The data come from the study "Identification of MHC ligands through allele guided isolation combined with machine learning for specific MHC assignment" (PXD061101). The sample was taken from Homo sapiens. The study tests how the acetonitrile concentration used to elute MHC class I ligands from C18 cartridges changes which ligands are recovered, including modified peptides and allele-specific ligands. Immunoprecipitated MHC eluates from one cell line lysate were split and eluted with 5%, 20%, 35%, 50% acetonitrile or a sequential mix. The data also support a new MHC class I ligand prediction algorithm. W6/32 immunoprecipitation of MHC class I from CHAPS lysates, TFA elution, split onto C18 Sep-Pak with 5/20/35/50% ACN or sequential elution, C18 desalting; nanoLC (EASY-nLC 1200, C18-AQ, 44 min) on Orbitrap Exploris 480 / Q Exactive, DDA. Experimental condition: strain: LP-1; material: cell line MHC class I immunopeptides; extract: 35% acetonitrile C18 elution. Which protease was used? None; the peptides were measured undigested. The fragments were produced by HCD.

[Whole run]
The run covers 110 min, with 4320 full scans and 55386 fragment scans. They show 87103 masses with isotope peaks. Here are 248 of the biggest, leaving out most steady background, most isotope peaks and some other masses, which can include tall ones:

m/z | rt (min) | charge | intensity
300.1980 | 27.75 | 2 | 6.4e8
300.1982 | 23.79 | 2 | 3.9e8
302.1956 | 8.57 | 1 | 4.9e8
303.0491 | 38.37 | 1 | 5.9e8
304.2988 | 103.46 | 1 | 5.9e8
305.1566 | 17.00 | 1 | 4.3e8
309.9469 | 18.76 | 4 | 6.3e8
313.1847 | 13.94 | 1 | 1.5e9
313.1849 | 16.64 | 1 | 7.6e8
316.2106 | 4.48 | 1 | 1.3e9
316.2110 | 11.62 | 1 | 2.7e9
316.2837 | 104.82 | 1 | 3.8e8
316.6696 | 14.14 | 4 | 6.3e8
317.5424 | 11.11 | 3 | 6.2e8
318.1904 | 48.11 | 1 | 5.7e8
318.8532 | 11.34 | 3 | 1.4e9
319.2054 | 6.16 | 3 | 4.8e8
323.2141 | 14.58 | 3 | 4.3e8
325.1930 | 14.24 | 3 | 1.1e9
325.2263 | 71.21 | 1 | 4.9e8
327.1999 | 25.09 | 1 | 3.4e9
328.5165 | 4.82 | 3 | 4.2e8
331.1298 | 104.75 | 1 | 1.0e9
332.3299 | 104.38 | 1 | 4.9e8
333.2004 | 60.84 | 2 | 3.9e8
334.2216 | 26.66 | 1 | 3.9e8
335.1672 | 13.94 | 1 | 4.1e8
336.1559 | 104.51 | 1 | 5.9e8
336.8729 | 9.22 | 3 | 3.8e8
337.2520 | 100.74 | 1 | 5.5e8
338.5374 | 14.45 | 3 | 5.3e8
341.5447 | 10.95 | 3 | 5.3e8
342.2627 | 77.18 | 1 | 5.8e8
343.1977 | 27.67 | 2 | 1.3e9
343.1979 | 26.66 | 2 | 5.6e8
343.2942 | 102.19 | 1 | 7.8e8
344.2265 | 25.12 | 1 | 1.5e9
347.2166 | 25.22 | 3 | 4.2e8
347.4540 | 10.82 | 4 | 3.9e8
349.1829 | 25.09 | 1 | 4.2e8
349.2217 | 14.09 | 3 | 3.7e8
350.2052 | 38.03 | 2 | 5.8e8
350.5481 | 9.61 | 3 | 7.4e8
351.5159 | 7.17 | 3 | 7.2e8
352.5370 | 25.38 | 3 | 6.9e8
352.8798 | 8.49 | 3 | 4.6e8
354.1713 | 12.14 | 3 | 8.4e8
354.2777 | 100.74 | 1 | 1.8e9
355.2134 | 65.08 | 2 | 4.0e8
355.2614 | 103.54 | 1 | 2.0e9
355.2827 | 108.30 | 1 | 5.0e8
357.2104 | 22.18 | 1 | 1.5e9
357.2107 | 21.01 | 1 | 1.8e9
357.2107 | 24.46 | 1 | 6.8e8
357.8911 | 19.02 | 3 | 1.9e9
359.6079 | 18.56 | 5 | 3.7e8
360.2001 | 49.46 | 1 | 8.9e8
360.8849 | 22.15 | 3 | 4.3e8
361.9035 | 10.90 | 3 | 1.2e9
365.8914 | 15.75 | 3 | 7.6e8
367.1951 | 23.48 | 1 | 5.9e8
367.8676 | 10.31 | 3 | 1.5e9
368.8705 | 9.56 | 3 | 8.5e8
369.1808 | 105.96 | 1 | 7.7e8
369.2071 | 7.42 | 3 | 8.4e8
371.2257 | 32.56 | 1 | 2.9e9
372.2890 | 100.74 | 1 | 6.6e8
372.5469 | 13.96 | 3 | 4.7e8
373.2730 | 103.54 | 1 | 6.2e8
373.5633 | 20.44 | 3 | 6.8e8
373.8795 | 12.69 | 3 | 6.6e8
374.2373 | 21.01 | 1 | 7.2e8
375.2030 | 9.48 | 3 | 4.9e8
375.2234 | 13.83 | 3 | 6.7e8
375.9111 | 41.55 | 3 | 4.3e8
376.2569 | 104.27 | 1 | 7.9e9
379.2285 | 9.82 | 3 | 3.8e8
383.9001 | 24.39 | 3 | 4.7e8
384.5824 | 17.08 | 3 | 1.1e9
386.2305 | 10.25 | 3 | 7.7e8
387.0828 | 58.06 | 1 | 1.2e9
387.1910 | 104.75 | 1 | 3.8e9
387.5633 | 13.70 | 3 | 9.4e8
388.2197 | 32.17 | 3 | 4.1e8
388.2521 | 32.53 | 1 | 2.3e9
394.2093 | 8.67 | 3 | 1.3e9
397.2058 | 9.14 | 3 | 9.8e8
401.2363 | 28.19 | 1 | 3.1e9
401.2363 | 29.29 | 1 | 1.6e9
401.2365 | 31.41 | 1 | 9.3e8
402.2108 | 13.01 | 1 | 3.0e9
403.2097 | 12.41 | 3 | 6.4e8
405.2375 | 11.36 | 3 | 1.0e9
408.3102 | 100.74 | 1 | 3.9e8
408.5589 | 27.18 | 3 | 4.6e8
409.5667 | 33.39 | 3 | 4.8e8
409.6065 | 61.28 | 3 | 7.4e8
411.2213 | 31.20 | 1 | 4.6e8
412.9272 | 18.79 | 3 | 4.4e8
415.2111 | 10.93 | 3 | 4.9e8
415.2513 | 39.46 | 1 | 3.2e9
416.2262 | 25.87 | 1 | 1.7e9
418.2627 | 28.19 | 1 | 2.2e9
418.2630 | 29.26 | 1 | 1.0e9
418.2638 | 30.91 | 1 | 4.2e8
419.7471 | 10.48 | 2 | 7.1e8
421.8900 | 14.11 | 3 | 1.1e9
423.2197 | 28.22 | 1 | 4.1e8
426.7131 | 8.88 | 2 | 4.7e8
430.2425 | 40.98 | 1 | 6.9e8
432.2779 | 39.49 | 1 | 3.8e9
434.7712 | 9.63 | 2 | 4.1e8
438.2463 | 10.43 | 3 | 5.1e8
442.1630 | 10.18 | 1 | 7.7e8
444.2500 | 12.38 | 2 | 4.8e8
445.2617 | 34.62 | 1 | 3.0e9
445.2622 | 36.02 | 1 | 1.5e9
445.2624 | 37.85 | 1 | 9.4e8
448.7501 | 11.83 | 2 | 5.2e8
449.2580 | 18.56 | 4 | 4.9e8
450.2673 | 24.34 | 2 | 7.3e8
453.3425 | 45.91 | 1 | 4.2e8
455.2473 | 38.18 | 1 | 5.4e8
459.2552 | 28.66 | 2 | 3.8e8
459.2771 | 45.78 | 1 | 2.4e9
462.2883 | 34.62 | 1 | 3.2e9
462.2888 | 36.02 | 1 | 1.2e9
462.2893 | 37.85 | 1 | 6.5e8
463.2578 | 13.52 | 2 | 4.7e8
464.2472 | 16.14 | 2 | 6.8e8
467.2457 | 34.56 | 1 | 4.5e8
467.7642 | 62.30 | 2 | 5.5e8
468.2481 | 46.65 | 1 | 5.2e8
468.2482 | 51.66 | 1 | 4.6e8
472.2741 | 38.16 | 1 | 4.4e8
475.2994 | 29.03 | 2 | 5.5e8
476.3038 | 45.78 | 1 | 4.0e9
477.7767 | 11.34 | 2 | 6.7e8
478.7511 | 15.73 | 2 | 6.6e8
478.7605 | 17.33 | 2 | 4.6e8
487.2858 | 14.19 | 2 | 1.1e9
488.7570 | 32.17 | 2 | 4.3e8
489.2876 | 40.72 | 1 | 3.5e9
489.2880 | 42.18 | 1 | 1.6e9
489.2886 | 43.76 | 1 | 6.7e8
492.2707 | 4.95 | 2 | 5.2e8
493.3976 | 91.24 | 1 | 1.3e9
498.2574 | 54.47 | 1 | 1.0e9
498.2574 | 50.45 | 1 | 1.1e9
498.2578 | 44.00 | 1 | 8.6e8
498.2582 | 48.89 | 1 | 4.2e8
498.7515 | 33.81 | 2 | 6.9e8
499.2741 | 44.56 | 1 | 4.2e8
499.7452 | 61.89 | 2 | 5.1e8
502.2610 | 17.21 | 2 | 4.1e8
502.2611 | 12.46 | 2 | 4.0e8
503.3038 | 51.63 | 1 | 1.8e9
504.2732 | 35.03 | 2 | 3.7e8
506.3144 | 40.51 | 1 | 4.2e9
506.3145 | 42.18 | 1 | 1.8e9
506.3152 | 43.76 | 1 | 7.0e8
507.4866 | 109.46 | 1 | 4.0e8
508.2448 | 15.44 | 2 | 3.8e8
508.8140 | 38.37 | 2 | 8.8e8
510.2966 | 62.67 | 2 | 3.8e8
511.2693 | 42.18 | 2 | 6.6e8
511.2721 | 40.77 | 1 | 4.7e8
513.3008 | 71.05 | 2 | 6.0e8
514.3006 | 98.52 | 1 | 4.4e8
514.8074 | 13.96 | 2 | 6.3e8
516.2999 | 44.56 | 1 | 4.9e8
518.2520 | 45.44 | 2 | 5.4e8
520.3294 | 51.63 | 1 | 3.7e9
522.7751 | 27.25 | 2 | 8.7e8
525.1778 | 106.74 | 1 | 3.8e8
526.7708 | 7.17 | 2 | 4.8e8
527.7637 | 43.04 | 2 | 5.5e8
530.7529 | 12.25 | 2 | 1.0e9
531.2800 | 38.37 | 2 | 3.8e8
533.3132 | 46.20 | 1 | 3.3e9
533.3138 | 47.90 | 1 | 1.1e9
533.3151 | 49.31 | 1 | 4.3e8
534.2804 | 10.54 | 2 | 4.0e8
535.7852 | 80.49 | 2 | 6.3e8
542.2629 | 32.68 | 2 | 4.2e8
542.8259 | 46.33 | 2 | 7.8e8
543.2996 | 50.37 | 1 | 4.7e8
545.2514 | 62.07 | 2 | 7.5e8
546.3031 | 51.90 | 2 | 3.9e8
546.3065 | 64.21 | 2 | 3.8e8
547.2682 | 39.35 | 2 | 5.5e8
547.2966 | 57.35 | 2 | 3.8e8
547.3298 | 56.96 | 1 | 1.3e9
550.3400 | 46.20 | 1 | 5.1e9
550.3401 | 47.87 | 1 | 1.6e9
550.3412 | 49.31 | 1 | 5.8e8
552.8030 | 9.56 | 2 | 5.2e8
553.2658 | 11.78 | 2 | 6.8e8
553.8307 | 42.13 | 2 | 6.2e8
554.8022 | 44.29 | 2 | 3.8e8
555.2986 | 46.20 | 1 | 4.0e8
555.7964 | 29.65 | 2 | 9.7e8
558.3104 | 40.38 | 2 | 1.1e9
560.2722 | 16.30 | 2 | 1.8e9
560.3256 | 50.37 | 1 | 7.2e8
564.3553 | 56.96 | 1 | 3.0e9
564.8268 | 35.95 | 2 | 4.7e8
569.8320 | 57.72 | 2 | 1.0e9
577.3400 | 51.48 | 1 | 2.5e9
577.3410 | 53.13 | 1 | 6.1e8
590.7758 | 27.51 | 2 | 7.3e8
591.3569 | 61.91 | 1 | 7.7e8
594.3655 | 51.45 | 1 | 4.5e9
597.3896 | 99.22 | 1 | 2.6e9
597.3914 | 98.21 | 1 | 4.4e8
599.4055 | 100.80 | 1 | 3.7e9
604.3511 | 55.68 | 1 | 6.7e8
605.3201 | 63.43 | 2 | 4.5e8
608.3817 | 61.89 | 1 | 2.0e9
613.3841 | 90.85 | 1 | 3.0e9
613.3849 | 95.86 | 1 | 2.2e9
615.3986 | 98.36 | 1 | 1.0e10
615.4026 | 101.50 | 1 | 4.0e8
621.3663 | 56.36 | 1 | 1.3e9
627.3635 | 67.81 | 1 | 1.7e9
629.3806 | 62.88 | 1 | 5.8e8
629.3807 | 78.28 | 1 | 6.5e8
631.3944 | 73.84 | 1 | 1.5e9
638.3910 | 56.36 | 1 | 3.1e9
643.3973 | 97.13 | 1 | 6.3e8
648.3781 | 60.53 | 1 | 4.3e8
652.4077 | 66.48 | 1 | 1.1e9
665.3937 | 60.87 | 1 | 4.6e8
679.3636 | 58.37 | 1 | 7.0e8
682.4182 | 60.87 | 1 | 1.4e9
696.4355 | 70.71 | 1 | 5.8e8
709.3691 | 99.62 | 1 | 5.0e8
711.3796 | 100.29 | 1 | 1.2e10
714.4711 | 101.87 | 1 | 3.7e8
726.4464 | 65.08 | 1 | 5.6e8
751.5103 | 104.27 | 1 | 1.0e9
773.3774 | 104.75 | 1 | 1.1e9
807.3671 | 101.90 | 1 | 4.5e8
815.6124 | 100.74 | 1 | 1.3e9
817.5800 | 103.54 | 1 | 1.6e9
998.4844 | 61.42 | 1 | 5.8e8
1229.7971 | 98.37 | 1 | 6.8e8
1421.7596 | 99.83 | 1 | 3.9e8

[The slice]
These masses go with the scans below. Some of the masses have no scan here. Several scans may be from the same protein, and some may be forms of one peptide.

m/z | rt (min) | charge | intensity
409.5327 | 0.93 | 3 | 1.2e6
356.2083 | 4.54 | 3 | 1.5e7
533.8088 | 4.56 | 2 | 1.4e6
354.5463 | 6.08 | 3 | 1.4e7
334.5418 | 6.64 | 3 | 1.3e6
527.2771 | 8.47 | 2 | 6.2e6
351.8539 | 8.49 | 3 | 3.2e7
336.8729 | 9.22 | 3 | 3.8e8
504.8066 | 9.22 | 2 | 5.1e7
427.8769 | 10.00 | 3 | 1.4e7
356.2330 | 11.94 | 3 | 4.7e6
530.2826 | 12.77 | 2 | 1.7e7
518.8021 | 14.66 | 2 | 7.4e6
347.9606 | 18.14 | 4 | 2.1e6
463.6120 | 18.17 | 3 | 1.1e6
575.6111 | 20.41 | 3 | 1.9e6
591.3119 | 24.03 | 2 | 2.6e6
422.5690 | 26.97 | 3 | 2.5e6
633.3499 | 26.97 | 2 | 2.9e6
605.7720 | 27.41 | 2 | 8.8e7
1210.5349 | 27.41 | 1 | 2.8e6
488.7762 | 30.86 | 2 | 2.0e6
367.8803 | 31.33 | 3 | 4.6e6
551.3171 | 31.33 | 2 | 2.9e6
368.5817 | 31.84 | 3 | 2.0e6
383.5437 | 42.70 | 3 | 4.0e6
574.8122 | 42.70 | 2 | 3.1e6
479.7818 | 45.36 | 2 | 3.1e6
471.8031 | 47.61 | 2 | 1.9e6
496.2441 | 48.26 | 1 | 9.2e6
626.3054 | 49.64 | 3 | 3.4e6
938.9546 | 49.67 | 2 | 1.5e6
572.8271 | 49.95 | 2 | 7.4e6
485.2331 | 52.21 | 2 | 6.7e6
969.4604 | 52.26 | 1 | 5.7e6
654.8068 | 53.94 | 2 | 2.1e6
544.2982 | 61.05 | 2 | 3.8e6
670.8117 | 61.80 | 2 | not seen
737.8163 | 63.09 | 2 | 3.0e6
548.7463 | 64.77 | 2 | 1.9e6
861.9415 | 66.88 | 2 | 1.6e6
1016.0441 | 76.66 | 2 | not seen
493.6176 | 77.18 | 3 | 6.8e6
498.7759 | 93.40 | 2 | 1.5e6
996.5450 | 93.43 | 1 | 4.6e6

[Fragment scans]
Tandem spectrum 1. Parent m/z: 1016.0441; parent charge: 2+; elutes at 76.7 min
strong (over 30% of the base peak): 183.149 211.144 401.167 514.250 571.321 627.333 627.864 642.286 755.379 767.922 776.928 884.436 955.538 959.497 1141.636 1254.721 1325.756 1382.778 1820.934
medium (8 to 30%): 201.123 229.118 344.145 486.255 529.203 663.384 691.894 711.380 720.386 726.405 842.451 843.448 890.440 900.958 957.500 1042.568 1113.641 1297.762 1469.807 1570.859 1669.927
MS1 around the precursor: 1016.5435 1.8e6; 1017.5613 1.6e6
Peaks accounted for:
890.440	y(9)
1820.934	y(17)
959.497	y(18)(2+)
211.144	b(2)
842.451	b(7)
955.538	b(8)
1042.568	b(9)
1141.636	b(10)
571.321	b(10)(2+)
1254.721	b(11)
627.864	b(11)(2+)
1325.756	b(12)
663.384	b(12)(2+)
1382.778	b(13)
691.894	b(13)(2+)
1469.807	b(14)
1570.859	b(15)
1669.927	b(16)
957.500	b(18)(2+)
344.145	y(3)-H2O
726.405	b(14)-H2O(2+)
776.928	b(15)-H2O(2+)
183.149	a(2)
1113.641	a(10)
1297.762	a(12)
201.123	int. SI
229.118	int. VE
843.448	b(7)+i
Match: LPPYRQSISVLAGSTVEDV
Probability: 0.99

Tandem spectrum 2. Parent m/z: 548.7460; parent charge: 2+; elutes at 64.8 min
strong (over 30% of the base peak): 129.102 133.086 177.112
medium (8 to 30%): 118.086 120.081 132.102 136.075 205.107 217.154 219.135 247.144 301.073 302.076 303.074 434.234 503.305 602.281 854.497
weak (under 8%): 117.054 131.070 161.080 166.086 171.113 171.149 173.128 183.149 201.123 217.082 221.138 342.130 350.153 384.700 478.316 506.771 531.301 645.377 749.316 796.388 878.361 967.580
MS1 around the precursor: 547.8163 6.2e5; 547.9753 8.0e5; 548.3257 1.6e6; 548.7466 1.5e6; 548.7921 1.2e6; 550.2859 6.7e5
Peaks accounted for:
132.102	y(1)
219.135	y(2)
602.281	b(5)
749.316	b(6)
878.361	b(7)
201.123	y(2)-H2O
183.149	a(2)
120.081	immonium F
Match: LPEDFM[Oxidation]ESL
Probability: 0.80
Alternatives: other (confidence 0.20)

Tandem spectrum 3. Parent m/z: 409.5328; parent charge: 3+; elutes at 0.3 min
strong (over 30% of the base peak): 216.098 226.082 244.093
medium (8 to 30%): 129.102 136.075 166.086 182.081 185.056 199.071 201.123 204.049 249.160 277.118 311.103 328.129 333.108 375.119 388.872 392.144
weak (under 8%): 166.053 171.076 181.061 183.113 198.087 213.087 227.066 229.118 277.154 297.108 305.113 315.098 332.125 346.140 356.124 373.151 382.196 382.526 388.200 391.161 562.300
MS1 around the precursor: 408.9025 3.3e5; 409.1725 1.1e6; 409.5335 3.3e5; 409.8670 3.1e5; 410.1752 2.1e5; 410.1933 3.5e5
Peaks accounted for:
166.053	y(1)
562.300	b(4)
388.200	prec-CH4SO(3+)
136.075	immonium Y
Match: ERYLKQNEM[Oxidation]
Probability: 0.90

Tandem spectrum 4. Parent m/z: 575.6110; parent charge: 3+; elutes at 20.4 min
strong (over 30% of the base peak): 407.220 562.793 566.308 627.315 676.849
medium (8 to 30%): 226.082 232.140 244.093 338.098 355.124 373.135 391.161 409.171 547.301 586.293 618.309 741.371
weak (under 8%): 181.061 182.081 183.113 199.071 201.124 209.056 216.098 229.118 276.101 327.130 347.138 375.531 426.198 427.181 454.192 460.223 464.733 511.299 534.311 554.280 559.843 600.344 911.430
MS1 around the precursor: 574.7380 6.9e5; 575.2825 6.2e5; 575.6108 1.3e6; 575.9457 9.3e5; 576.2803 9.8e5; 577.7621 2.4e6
Peaks accounted for:
232.140	y(2)
586.293	y(6)
407.220	y(8)(2+)
464.733	y(9)(2+)
562.793	y(11)(2+)
627.315	y(12)(2+)
676.849	y(13)(2+)
741.371	y(14)(2+)
244.093	b(2)
373.135	b(3)
911.430	y(9)-NH3
554.280	y(11)-NH3(2+)
618.309	y(12)-H2O(2+)
226.082	b(2)-H2O
355.124	b(3)-H2O
454.192	b(4)-H2O
216.098	a(2)
201.124	int. EV-CO
229.118	int. EV
Match: ENEVEPVDARPAADRG
Probability: 0.99

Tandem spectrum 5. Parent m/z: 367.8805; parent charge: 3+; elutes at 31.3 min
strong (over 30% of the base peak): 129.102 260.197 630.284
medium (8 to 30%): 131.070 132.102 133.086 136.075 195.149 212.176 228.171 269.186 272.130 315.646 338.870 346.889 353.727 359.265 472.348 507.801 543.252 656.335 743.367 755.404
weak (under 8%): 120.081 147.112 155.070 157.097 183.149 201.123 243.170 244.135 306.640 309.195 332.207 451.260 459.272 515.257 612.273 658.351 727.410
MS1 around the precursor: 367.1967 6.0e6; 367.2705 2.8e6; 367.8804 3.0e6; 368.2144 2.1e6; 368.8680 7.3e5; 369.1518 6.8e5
Peaks accounted for:
132.102	y(1)
260.197	y(2)
359.265	y(3)
472.348	y(4)
459.272	y(8)(2+)
507.801	y(9)(2+)
338.870	y(9)(3+)
515.257	b(5)
630.284	b(6)
315.646	b(6)(2+)
743.367	b(7)
243.170	y(2)-NH3
612.273	b(6)-H2O
306.640	b(6)-H2O(2+)
157.097	a(2)
543.252	int. PRSSD
656.335	int. PRSSDL
Match: SPRSSDLVKL
Probability: 0.99

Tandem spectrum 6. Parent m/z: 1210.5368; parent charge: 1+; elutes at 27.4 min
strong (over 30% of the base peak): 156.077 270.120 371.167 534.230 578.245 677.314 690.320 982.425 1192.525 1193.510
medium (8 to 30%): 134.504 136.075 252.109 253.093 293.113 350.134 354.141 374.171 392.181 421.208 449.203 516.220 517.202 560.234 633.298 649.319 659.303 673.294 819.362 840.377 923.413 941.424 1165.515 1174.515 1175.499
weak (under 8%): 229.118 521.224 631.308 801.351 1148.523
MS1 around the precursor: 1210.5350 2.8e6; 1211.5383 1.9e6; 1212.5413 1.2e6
Peaks accounted for:
156.077	y(1)
270.120	y(2)
371.167	y(3)
534.230	y(4)
633.298	y(5)
690.320	y(6)
819.362	y(7)
982.425	y(8)
229.118	b(2)
392.181	b(3)
521.224	b(4)
578.245	b(5)
677.314	b(6)
840.377	b(7)
941.424	b(8)
252.109	y(2)-H2O
516.220	y(4)-H2O
673.294	y(6)-NH3
801.351	y(7)-H2O
560.234	b(5)-H2O
659.303	b(6)-H2O
923.413	b(8)-H2O
649.319	a(6)
1192.525	prec-H2O
1193.510	prec-NH3
293.113	int. YE
350.134	int. YEG
421.208	int. GVYT
449.203	int. VYEG
136.075	immonium Y
Match: EVYEGVYTNH
Probability: 0.99

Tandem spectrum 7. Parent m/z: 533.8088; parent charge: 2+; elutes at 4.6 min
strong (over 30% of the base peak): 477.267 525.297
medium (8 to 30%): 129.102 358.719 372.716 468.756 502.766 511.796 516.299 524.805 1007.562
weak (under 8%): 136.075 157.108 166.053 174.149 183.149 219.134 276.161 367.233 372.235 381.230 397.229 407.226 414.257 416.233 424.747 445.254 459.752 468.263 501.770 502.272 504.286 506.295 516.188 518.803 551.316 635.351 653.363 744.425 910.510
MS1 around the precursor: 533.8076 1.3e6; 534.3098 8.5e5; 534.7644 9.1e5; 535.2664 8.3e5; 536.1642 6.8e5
Peaks accounted for:
219.134	y(2)
516.299	y(5)
653.363	y(6)
910.510	y(8)
414.257	b(3)
551.316	b(4)
276.161	b(4)(2+)
381.230	b(6)(2+)
424.747	b(7)(2+)
468.263	b(8)(2+)
635.351	y(6)-H2O
397.229	b(3)-NH3
744.425	b(6)-NH3
372.716	b(6)-NH3(2+)
416.233	b(7)-NH3(2+)
459.752	b(8)-NH3(2+)
524.805	prec-H2O(2+)
525.297	prec-NH3(2+)
Match: RTRHPISSL
Probability: 0.99

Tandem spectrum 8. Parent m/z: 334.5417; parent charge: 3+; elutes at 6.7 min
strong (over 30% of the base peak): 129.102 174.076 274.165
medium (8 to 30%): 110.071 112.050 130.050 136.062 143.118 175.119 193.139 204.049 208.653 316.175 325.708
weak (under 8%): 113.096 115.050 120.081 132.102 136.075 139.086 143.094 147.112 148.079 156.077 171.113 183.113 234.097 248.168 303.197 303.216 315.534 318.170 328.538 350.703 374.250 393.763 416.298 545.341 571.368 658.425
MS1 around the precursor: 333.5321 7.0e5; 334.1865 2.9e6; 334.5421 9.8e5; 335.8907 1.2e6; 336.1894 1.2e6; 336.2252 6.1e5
Peaks accounted for:
147.112	y(1)
303.216	y(2)
416.298	y(3)
208.653	y(3)(2+)
545.341	y(4)
658.425	y(5)
393.763	y(6)(2+)
129.102	y(1)-H2O
328.538	prec-H2O(3+)
Match: NTKLELRK
Probability: 0.90

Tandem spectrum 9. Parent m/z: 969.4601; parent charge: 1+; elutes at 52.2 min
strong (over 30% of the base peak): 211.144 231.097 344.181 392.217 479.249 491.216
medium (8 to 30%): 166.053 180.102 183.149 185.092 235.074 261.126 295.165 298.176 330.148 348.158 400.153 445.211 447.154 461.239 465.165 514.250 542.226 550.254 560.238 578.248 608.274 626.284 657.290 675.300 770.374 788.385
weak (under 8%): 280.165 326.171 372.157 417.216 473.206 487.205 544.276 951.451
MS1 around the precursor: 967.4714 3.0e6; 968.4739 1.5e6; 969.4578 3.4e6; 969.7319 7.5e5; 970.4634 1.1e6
Peaks accounted for:
295.165	y(2)
392.217	y(3)
479.249	y(4)
626.284	y(5)
231.097	b(2)
344.181	b(3)
491.216	b(4)
578.248	b(5)
675.300	b(6)
788.385	b(7)
461.239	y(4)-H2O
608.274	y(5)-H2O
473.206	b(4)-H2O
514.250	b(5)-CH4SO
560.238	b(5)-H2O
657.290	b(6)-H2O
770.374	b(7)-H2O
550.254	a(5)
951.451	prec-H2O
183.149	int. PL-CO
185.092	int. SP
211.144	int. PL
235.074	int. M[Oxidation]S
261.126	int. IM[Oxidation]
280.165	int. SPL-H2O
298.176	int. SPL
330.148	int. IM[Oxidation]S-H2O
348.158	int. IM[Oxidation]S
445.211	int. IM[Oxidation]SP
Match: TEIM[Oxidation]SPLY
Probability: 0.99

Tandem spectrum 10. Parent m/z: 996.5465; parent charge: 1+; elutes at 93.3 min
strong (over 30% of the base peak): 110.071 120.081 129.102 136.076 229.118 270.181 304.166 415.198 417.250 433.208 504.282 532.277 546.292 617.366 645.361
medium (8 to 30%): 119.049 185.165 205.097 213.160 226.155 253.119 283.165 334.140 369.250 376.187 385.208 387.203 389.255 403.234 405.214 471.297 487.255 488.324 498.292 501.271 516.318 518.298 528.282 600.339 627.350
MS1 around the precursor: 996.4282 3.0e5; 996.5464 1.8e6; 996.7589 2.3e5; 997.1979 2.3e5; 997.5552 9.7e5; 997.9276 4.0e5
Peaks accounted for:
253.119	y(2)
229.118	b(2)
376.187	b(3)
433.208	b(4)
532.277	b(5)
645.361	b(6)
415.198	b(4)-H2O
627.350	b(6)-H2O
405.214	a(4)
504.282	a(5)
617.366	a(6)
270.181	int. GVL
304.166	int. FGV
334.140	int. EFG
369.250	int. GVLV
417.250	int. FGVL
120.081	immonium F
Match: VEFGVLVSF
Probability: 0.90

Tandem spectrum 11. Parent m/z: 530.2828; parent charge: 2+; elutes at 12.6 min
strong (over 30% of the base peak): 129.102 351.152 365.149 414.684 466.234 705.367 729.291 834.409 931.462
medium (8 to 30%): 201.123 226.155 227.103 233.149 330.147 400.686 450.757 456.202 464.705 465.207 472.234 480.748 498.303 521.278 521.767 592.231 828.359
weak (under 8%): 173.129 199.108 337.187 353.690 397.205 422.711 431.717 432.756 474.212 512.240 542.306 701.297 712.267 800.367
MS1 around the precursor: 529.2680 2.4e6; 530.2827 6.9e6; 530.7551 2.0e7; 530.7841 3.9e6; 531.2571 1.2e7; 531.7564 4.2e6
Peaks accounted for:
542.306	y(5)
705.367	y(6)
834.409	y(7)
931.462	y(8)
466.234	y(8)(2+)
226.155	b(2)
337.187	b(3)-H2O
521.278	prec-H2O(2+)
521.767	prec-NH3(2+)
Match: KPEYGRPNV
Probability: 0.99

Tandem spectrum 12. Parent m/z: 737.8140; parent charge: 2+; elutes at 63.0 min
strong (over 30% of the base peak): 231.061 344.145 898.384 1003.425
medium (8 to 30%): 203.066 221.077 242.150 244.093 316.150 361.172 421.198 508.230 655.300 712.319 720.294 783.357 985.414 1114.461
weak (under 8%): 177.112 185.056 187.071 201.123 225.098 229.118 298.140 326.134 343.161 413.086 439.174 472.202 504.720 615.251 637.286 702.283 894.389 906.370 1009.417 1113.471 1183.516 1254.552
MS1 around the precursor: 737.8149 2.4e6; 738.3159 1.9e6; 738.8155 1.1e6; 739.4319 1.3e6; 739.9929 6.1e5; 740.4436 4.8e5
Peaks accounted for:
221.077	y(2)
720.294	y(7)
906.370	y(8)
1003.425	y(9)
231.061	b(2)
344.145	b(3)
472.202	b(4)
1183.516	b(10)
1254.552	b(11)
702.283	y(7)-H2O
985.414	y(9)-H2O
1113.471	y(10)-H2O
1114.461	y(10)-NH3
326.134	b(3)-H2O
203.066	a(2)
316.150	a(3)
187.071	int. AD
201.123	int. DL-CO
225.098	int. HS
229.118	int. DL
242.150	int. LQ
244.093	int. GAD
421.198	int. PWH
508.230	int. PWHS
655.300	int. PWHSF
712.319	int. PWHSFG
Match: DDLQPWHSFGADS
Probability: 0.99

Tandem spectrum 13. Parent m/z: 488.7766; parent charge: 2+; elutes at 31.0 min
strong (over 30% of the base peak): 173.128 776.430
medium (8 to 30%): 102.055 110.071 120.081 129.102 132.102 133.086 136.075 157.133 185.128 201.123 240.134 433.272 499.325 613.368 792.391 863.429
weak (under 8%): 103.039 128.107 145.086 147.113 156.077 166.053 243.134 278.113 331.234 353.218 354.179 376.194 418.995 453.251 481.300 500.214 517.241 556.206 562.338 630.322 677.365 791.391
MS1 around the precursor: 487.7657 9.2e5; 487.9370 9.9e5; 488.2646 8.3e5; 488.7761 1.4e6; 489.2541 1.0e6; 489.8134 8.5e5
Peaks accounted for:
147.113	y(1)
331.234	y(3)
499.325	y(5)
613.368	y(6)
776.430	y(7)
201.123	b(2)
129.102	y(1)-H2O
173.128	a(2)
157.133	int. AL-CO
185.128	int. AL
240.134	int. PAA
278.113	int. YN
353.218	int. PAAL
354.179	int. NPAA
136.075	immonium Y
Match: TVYNPAALK
Probability: 0.99

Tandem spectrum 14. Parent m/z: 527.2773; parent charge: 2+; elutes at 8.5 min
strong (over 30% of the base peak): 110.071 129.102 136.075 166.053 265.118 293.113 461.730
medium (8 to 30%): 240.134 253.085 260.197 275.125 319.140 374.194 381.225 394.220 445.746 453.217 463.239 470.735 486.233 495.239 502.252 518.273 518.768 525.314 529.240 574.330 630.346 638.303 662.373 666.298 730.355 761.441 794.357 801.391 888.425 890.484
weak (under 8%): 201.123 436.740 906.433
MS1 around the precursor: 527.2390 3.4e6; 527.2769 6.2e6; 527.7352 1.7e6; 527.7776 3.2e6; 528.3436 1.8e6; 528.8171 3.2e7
Peaks accounted for:
260.197	y(2)
525.314	y(4)
662.373	y(5)
761.441	y(6)
381.225	y(6)(2+)
890.484	y(7)
445.746	y(7)(2+)
293.113	b(2)
529.240	b(4)
666.298	b(5)
794.357	b(6)
461.730	b(7)(2+)
436.740	y(7)-H2O(2+)
453.217	b(7)-NH3(2+)
265.118	a(2)
638.303	a(5)
518.273	prec-H2O(2+)
518.768	prec-NH3(2+)
275.125	int. HH
374.194	int. VHH
394.220	int. HQK
502.252	int. VHHQ
110.071	immonium H
136.075	immonium Y
Match: YEVHHQKL
Probability: 0.99

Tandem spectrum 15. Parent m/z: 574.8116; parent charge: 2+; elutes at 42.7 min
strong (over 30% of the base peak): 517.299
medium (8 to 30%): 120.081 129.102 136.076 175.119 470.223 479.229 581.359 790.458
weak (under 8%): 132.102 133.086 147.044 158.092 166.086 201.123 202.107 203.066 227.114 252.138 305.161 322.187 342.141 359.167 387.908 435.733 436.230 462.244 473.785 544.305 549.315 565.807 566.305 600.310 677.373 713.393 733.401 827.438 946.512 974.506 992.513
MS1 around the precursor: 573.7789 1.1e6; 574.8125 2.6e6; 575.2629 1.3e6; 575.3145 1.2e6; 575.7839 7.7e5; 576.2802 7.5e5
Peaks accounted for:
175.119	y(1)
322.187	y(2)
436.230	y(3)
549.315	y(4)
677.373	y(5)
790.458	y(6)
473.785	y(7)(2+)
517.299	y(8)(2+)
203.066	b(2)
359.167	b(3)
600.310	b(5)
713.393	b(6)
827.438	b(7)
974.506	b(8)
158.092	y(1)-NH3
305.161	y(2)-NH3
342.141	b(3)-NH3
946.512	a(8)
565.807	prec-H2O(2+)
566.305	prec-NH3(2+)
120.081	immonium F
Match: DSRLQLNFR
Probability: 0.99

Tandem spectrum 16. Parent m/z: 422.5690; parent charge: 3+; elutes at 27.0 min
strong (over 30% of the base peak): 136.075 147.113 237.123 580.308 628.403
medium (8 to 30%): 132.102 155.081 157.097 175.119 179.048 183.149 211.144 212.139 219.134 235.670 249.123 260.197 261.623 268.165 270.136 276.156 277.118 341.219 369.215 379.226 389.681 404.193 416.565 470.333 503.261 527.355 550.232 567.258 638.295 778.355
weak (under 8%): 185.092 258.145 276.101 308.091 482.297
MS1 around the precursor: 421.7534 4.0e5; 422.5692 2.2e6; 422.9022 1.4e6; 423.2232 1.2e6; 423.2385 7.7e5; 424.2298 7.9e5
Peaks accounted for:
147.113	y(1)
260.197	y(2)
470.333	y(4)
235.670	y(4)(2+)
527.355	y(5)
628.403	y(6)
404.193	b(3)
567.258	b(4)
638.295	b(5)
341.219	y(7)-H2O(2+)
212.139	b(2)-CH4SO
503.261	b(4)-CH4SO
550.232	b(4)-NH3
778.355	b(7)-H2O
389.681	b(7)-H2O(2+)
416.565	prec-H2O(3+)
155.081	int. GP
183.149	int. PL-CO
211.144	int. PL
268.165	int. GPL
276.101	int. M[Oxidation]Q
369.215	int. TGPL
136.075	immonium Y
Match: KM[Oxidation]QYATGPLLK
Probability: 0.99

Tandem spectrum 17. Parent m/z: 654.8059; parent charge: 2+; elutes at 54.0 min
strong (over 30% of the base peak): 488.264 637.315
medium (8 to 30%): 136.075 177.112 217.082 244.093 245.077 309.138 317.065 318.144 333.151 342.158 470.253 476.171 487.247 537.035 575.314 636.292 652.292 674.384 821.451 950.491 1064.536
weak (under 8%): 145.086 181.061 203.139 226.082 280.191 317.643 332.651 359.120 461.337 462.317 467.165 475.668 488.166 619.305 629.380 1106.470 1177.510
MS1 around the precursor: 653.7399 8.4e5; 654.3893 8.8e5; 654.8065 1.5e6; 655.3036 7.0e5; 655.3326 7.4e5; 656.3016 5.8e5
Peaks accounted for:
203.139	y(2)
575.314	y(5)
674.384	y(6)
821.451	y(7)
950.491	y(8)
1064.536	y(9)
245.077	b(2)
359.120	b(3)
488.166	b(4)
1106.470	b(9)
1177.510	b(10)
217.082	a(2)
Match: DENEFVRDTAL
Probability: 0.99

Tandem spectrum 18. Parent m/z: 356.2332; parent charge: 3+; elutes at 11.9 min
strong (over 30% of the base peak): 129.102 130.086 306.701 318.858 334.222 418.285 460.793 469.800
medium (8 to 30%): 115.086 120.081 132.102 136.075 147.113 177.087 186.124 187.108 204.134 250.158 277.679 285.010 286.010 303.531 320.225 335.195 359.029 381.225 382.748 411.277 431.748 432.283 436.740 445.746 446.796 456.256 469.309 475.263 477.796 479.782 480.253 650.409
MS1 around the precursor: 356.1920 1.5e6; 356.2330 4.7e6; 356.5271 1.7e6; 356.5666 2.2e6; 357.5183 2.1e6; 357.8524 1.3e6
Peaks accounted for:
147.113	y(1)
204.134	y(2)
277.679	b(4)(2+)
334.222	b(5)(2+)
382.748	b(6)(2+)
432.283	b(7)(2+)
460.793	b(8)(2+)
129.102	y(1)-H2O
130.086	y(1)-NH3
186.124	y(2)-H2O
187.108	y(2)-NH3
650.409	b(5)-NH3
Match: RIRQLPVGK
Probability: 0.99

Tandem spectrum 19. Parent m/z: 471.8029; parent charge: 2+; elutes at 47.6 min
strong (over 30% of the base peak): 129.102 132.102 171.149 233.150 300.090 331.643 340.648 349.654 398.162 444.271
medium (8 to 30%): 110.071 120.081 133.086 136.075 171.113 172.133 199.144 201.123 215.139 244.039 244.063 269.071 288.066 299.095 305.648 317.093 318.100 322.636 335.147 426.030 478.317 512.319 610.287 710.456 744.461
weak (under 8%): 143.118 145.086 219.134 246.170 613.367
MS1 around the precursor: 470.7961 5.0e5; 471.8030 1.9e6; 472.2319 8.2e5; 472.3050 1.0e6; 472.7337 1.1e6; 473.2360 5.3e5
Peaks accounted for:
132.102	y(1)
233.150	y(2)
744.461	y(7)
199.144	b(2)
710.456	b(7)
215.139	y(2)-H2O
171.149	a(2)
Match: VVKNVGLTL
Probability: 0.60
Alternatives: other (confidence 0.40)

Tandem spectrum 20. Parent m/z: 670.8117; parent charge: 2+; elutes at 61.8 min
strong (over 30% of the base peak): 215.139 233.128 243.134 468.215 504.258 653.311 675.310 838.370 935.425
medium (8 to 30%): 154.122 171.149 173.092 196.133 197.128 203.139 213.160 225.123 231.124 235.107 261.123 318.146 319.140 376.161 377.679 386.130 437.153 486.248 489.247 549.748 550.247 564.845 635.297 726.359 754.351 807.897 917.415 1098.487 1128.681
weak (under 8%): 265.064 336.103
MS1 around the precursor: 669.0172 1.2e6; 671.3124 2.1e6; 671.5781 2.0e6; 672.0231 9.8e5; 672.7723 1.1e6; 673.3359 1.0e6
Peaks accounted for:
319.140	y(2)
376.161	y(3)
489.247	y(4)
675.310	y(6)
838.370	y(7)
935.425	y(8)
468.215	y(8)(2+)
1098.487	y(9)
549.748	y(9)(2+)
243.134	b(2)
917.415	y(8)-H2O
225.123	b(2)-H2O
215.139	a(2)
233.128	int. YP-CO
261.123	int. YP
318.146	int. PYG
550.247	y(9)(2+)+i
Match: ELYPYGELGHY
Probability: 0.99

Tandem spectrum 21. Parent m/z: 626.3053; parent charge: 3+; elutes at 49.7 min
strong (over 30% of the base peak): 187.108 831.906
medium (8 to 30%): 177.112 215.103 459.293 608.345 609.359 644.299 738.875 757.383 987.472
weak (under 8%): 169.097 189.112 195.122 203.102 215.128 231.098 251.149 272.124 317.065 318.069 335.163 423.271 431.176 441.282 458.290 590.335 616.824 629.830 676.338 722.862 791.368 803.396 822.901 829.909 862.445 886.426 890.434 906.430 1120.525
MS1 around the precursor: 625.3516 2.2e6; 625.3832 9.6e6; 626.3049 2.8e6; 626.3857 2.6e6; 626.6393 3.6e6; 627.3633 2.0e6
Peaks accounted for:
431.176	y(4)
644.299	y(6)
757.383	y(7)
886.426	y(8)
987.472	y(9)
738.875	y(13)(2+)
803.396	y(14)(2+)
831.906	y(15)(2+)
215.103	b(2)
272.124	b(3)
791.368	b(7)
890.434	b(8)
1120.525	b(10)
829.909	b(15)(2+)
822.901	y(15)-H2O(2+)
187.108	a(2)
862.445	a(8)
203.102	int. TE-CO
231.098	int. TE
Match: DVGEYRAVTELGRPDAE
Probability: 0.99

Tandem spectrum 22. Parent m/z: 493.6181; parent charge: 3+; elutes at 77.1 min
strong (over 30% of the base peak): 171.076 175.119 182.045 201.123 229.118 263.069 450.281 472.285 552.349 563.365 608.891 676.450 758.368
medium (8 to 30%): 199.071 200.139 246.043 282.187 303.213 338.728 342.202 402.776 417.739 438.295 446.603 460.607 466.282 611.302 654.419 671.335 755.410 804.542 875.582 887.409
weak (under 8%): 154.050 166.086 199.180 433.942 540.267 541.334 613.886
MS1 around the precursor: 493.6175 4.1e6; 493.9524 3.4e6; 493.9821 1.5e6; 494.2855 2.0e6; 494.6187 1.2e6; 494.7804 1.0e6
Peaks accounted for:
175.119	y(1)
303.213	y(2)
450.281	y(3)
563.365	y(4)
282.187	y(4)(2+)
676.450	y(5)
338.728	y(5)(2+)
804.542	y(6)
402.776	y(6)(2+)
875.582	y(7)
438.295	y(7)(2+)
552.349	y(9)(2+)
608.891	y(10)(2+)
263.069	b(2)
199.071	b(2)-CH4SO
540.267	b(5)-CH4SO
611.302	b(6)-CH4SO
472.285	prec-CH4SO(3+)
200.139	int. AK
201.123	int. LD-CO
229.118	int. LD
342.202	int. LDL
Match: DM[Oxidation]LDLAKIIFKR
Probability: 0.99

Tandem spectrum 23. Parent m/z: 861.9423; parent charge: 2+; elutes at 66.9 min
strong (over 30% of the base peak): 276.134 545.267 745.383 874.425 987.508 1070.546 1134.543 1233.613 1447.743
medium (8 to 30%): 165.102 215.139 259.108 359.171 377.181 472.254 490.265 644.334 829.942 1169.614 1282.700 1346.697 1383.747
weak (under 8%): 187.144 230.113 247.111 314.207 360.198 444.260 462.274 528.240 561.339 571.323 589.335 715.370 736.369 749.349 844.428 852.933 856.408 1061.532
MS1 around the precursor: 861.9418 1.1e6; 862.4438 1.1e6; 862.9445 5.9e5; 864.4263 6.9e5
Peaks accounted for:
545.267	y(5)
644.334	y(6)
745.383	y(7)
874.425	y(8)
987.508	y(9)
1134.543	y(10)
1233.613	y(11)
1346.697	y(12)
1447.743	y(13)
276.134	b(2)
377.181	b(3)
490.265	b(4)
589.335	b(5)
736.369	b(6)
528.240	y(5)-NH3
856.408	y(8)-H2O
1070.546	y(10)-CH4SO
1169.614	y(11)-CH4SO
1282.700	y(12)-CH4SO
1383.747	y(13)-CH4SO
715.370	y(13)-H2O(2+)
259.108	b(2)-NH3
359.171	b(3)-H2O
472.254	b(4)-H2O
571.323	b(5)-H2O
1061.532	b(9)-H2O
462.274	a(4)
561.339	a(5)
829.942	prec-CH4SO(2+)
852.933	prec-H2O(2+)
187.144	int. TL-CO
215.139	int. TL
230.113	int. QT
247.111	int. VM[Oxidation]
314.207	int. TLV
Match: FQTLVM[Oxidation]LETVPRSGE
Probability: 0.99

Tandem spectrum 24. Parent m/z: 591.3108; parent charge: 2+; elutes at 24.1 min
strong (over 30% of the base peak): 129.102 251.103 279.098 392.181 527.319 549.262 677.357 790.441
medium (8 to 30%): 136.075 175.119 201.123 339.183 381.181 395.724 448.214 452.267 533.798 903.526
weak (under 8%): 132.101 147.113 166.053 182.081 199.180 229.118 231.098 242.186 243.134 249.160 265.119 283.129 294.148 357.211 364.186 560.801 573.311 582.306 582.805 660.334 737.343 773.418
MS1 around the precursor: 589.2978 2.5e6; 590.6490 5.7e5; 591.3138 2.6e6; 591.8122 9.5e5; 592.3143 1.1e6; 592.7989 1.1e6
Peaks accounted for:
175.119	y(1)
448.214	y(4)
549.262	y(5)
677.357	y(6)
339.183	y(6)(2+)
790.441	y(7)
395.724	y(7)(2+)
903.526	y(8)
452.267	y(8)(2+)
533.798	y(9)(2+)
279.098	b(2)
392.181	b(3)
660.334	y(6)-NH3
773.418	b(7)-H2O
251.103	a(2)
364.186	a(3)
582.306	prec-H2O(2+)
242.186	int. IK
136.075	immonium Y
582.805	prec-H2O(2+)+i
Match: DYLIKTGSER
Probability: 0.75
Alternatives: DYLLKTGSER (confidence 0.20)

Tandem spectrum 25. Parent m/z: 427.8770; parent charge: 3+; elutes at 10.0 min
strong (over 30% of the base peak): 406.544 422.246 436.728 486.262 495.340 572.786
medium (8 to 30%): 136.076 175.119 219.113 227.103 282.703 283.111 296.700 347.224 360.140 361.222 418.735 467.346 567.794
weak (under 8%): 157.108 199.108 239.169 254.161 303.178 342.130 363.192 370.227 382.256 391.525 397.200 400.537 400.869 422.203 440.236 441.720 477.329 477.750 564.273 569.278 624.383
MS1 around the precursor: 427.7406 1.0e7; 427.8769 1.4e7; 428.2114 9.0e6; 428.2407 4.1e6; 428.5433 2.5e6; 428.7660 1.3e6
Peaks accounted for:
175.119	y(1)
303.178	y(2)
440.236	y(3)
569.278	y(4)
363.192	y(5)(2+)
436.728	y(6)(2+)
486.262	y(7)(2+)
567.794	y(8)(2+)
157.108	y(1)-H2O
477.750	y(7)-NH3(2+)
283.111	a(2)
406.544	prec-CH4SO(3+)
422.203	prec-NH3(3+)
136.076	immonium Y
Match: M[Oxidation]YVFREHQR
Probability: 0.99

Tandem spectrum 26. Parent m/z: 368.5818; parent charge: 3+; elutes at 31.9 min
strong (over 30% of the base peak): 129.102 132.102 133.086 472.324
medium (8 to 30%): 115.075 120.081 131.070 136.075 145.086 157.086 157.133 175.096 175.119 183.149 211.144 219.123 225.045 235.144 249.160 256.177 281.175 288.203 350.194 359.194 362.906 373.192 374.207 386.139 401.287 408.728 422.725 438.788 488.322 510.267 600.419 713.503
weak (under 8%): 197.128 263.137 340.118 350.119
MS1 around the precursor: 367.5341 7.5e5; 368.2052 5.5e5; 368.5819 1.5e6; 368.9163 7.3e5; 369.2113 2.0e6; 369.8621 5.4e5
Peaks accounted for:
175.119	y(1)
288.203	y(2)
401.287	y(3)
472.324	y(4)
600.419	y(5)
713.503	y(6)
438.788	y(7)(2+)
488.322	y(8)(2+)
211.144	b(2)-NH3
374.207	b(3)-NH3
362.906	prec-NH3(3+)
136.075	immonium Y
Match: KVYLKAILR
Probability: 0.99

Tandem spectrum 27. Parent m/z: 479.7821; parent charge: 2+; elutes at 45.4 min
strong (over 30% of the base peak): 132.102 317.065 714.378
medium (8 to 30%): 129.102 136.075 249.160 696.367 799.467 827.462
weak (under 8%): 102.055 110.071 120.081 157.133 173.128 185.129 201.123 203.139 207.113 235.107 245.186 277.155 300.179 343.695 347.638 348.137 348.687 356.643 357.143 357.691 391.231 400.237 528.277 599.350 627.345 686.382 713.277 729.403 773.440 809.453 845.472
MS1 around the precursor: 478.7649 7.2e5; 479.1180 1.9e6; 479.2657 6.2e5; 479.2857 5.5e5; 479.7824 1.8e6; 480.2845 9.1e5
Peaks accounted for:
132.102	y(1)
245.186	y(2)
845.472	y(7)
528.277	b(4)
627.345	b(5)
714.378	b(6)
357.691	b(6)(2+)
827.462	b(7)
696.367	b(6)-H2O
348.687	b(6)-H2O(2+)
809.453	b(7)-H2O
599.350	a(5)
686.382	a(6)
799.467	a(7)
102.055	immonium E
Match: IEREVSIL
Probability: 0.95

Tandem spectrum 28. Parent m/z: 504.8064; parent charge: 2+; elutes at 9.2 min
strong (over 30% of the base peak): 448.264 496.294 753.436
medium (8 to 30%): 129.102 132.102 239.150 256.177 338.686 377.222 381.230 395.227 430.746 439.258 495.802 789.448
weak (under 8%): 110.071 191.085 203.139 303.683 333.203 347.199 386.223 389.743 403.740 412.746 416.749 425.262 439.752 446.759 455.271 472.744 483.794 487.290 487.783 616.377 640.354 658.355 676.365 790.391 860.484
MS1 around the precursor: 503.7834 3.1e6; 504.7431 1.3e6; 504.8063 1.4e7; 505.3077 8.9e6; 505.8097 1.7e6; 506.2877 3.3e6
Peaks accounted for:
132.102	y(1)
203.139	y(2)
616.377	y(6)
753.436	y(7)
377.222	y(7)(2+)
455.271	y(8)(2+)
256.177	b(2)
303.683	b(5)(2+)
347.199	b(6)(2+)
403.740	b(7)(2+)
439.258	b(8)(2+)
446.759	y(8)-NH3(2+)
239.150	b(2)-NH3
676.365	b(6)-NH3
338.686	b(6)-NH3(2+)
789.448	b(7)-NH3
395.227	b(7)-NH3(2+)
860.484	b(8)-NH3
430.746	b(8)-NH3(2+)
495.802	prec-H2O(2+)
496.294	prec-NH3(2+)
110.071	immonium H
Match: VRHGRSLAL
Probability: 0.99

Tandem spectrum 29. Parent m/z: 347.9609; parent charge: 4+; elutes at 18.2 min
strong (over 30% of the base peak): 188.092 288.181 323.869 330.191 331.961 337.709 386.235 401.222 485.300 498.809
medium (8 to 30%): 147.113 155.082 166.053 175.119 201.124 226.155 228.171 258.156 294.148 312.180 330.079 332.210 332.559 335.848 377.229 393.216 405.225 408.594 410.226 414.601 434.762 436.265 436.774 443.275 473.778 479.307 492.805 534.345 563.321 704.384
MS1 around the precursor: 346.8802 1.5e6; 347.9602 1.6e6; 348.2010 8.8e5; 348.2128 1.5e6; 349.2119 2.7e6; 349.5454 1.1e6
Peaks accounted for:
166.053	y(1)
294.148	y(2)
393.216	y(3)
436.265	y(7)(2+)
492.805	y(8)(2+)
258.156	b(2)
405.225	b(3)
337.709	b(5)(2+)
386.235	b(6)(2+)
434.762	b(7)(2+)
498.809	b(8)(2+)
408.594	b(10)(3+)
377.229	a(3)
331.961	prec-CH4SO(4+)
479.307	int. RPPK
332.210	prec-CH4SO(4+)+i
Match: RTFLRPPKVKM[Oxidation]
Probability: 0.99

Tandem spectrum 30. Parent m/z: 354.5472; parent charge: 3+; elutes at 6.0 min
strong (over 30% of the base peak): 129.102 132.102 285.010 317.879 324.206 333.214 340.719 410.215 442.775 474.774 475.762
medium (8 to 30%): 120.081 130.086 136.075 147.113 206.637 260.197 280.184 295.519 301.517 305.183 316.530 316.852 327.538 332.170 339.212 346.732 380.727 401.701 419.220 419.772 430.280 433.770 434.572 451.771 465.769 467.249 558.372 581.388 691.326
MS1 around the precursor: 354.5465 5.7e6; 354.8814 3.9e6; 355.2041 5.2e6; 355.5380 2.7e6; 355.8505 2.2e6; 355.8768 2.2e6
Peaks accounted for:
132.102	y(1)
430.280	y(4)
558.372	y(5)
465.769	b(8)(2+)
333.214	prec-CH4SO(3+)
Match: M[Oxidation]RSLKRAAL
Probability: 0.90

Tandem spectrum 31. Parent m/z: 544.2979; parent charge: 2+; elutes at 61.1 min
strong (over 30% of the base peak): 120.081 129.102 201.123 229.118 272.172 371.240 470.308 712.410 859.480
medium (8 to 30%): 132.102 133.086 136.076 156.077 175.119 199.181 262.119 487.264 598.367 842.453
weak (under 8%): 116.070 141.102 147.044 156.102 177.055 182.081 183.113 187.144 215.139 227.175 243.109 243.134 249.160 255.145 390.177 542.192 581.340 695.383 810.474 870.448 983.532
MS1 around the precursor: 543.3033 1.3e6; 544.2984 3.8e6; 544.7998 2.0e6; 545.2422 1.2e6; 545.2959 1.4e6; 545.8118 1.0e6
Peaks accounted for:
175.119	y(1)
272.172	y(2)
371.240	y(3)
470.308	y(4)
598.367	y(5)
712.410	y(6)
859.480	y(7)
229.118	b(2)
255.145	y(2)-NH3
581.340	y(5)-NH3
695.383	y(6)-NH3
842.453	y(7)-NH3
201.123	a(2)
243.109	int. NQ
262.119	int. FN
390.177	int. FNQ
120.081	immonium F
Match: DIFNQVVPR
Probability: 0.99

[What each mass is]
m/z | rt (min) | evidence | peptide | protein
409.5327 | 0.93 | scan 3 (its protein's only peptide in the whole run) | ERYLKQNEM[Oxidation] | TET2 (rests on one peptide)
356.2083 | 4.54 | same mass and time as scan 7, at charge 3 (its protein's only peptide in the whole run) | RTRHPISSL | PRICKLE2 (rests on one peptide)
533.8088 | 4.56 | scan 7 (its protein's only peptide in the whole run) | RTRHPISSL | PRICKLE2 (rests on one peptide)
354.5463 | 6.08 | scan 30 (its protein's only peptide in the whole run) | M[Oxidation]RSLKRAAL | TRMT5 (rests on one peptide)
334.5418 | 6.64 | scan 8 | NTKLELRK | RBM26
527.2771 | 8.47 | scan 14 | YEVHHQKL | APP
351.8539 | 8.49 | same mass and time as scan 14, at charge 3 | YEVHHQKL | APP
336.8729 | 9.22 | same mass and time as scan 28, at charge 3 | VRHGRSLAL | GCN1
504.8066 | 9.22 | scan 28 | VRHGRSLAL | GCN1
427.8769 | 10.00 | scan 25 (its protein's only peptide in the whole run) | M[Oxidation]YVFREHQR | ICAM3 (rests on one peptide)
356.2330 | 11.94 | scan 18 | RIRQLPVGK | FTSJ3
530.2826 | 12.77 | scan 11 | KPEYGRPNV | VARS1
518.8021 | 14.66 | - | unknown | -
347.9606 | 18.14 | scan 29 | RTFLRPPKVKM[Oxidation] | DNAJC8
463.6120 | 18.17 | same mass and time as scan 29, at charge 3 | RTFLRPPKVKM[Oxidation] | DNAJC8
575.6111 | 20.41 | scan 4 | ENEVEPVDARPAADRG | APP
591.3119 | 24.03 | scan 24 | DYLIKTGSER (I or L uncertain) | EPN2 (or a close relative)
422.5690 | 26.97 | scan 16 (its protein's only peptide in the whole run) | KM[Oxidation]QYATGPLLK | SELENOT (rests on one peptide)
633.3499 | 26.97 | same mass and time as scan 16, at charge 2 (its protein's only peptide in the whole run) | KM[Oxidation]QYATGPLLK | SELENOT (rests on one peptide)
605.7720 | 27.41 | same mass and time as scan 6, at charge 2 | EVYEGVYTNH | PTK2B
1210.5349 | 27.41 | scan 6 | EVYEGVYTNH | PTK2B
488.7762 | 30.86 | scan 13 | TVYNPAALK | RBM26
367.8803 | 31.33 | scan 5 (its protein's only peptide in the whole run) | SPRSSDLVKL | INTS7 (rests on one peptide)
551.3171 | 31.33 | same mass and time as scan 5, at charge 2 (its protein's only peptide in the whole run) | SPRSSDLVKL | INTS7 (rests on one peptide)
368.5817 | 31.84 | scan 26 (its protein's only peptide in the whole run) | KVYLKAILR | FBXW2 (rests on one peptide)
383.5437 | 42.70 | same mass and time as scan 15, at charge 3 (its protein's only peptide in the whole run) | DSRLQLNFR | CA9 (rests on one peptide)
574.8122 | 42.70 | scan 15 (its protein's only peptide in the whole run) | DSRLQLNFR | CA9 (rests on one peptide)
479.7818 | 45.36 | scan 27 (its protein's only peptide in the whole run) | IEREVSIL | DAPK1 (or a close relative) (rests on one peptide)
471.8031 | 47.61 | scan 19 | VVKNVGLTL (uncertain) | PTK2B, if the peptide is right
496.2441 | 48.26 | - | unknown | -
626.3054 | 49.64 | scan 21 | DVGEYRAVTELGRPDAE | HLA-DRB5
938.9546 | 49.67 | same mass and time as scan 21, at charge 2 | DVGEYRAVTELGRPDAE | HLA-DRB5
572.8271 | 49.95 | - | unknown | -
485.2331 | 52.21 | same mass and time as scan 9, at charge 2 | TEIM[Oxidation]SPLY | FTSJ3
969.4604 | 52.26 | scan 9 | TEIM[Oxidation]SPLY | FTSJ3
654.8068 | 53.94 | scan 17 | DENEFVRDTAL | GCN1
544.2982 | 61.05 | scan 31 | DIFNQVVPR | SIRT1
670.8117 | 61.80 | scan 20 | ELYPYGELGHY | PTK2B
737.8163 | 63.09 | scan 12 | DDLQPWHSFGADS | APP
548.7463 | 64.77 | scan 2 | LPEDFM[Oxidation]ESL (uncertain) | PTK2B, if the peptide is right
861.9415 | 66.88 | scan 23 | FQTLVM[Oxidation]LETVPRSGE | HLA-DRB5 (or a close relative)
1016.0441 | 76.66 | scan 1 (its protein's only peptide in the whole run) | LPPYRQSISVLAGSTVEDV | TCN2 (rests on one peptide)
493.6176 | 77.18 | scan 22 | DM[Oxidation]LDLAKIIFKR | NASP
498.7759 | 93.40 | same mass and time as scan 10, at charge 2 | VEFGVLVSF | VARS1
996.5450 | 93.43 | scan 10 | VEFGVLVSF | VARS1

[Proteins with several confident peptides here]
- Scans 4, 12 and 14: 3 peptides of Amyloid-beta precursor protein (APP, P05067). These scans cover residues 616-628, 634-649 and 681-688 of its 770 residues.
- Scans 6 and 20: 2 peptides of Protein-tyrosine kinase 2-beta (PTK2B, Q14289). These scans cover residues 438-447 and 503-513 of its 1009 residues. Scans 2 and 19 may belong here too.
- Scans 8 and 13: 2 peptides of RNA-binding protein 26 (RBM26, Q5T8P6). These scans cover residues 531-538 and 697-705 of its 1007 residues.
- Scans 9 and 18: 2 peptides of pre-rRNA 2'-O-ribose RNA methyltransferase FTSJ3 (FTSJ3, Q8IY81). These scans cover residues 580-587 and 713-721 of its 847 residues.
- Scans 10 and 11: 2 peptides of Valine--tRNA ligase (VARS1, P26640). These scans cover residues 320-328 and 510-518 of its 1264 residues.
- Scans 17 and 28: 2 peptides of Stalled ribosome sensor GCN1 (GCN1, Q92616). These scans cover residues 1788-1798 and 2481-2489 of its 2671 residues.
- Scans 21 and 23: 2 peptides of HLA class II histocompatibility antigen, DR beta 5 chain (HLA-DRB5, Q30154). These scans cover residues 72-88 and 184-198 of its 266 residues. 1 of the peptides could also come from a close relative.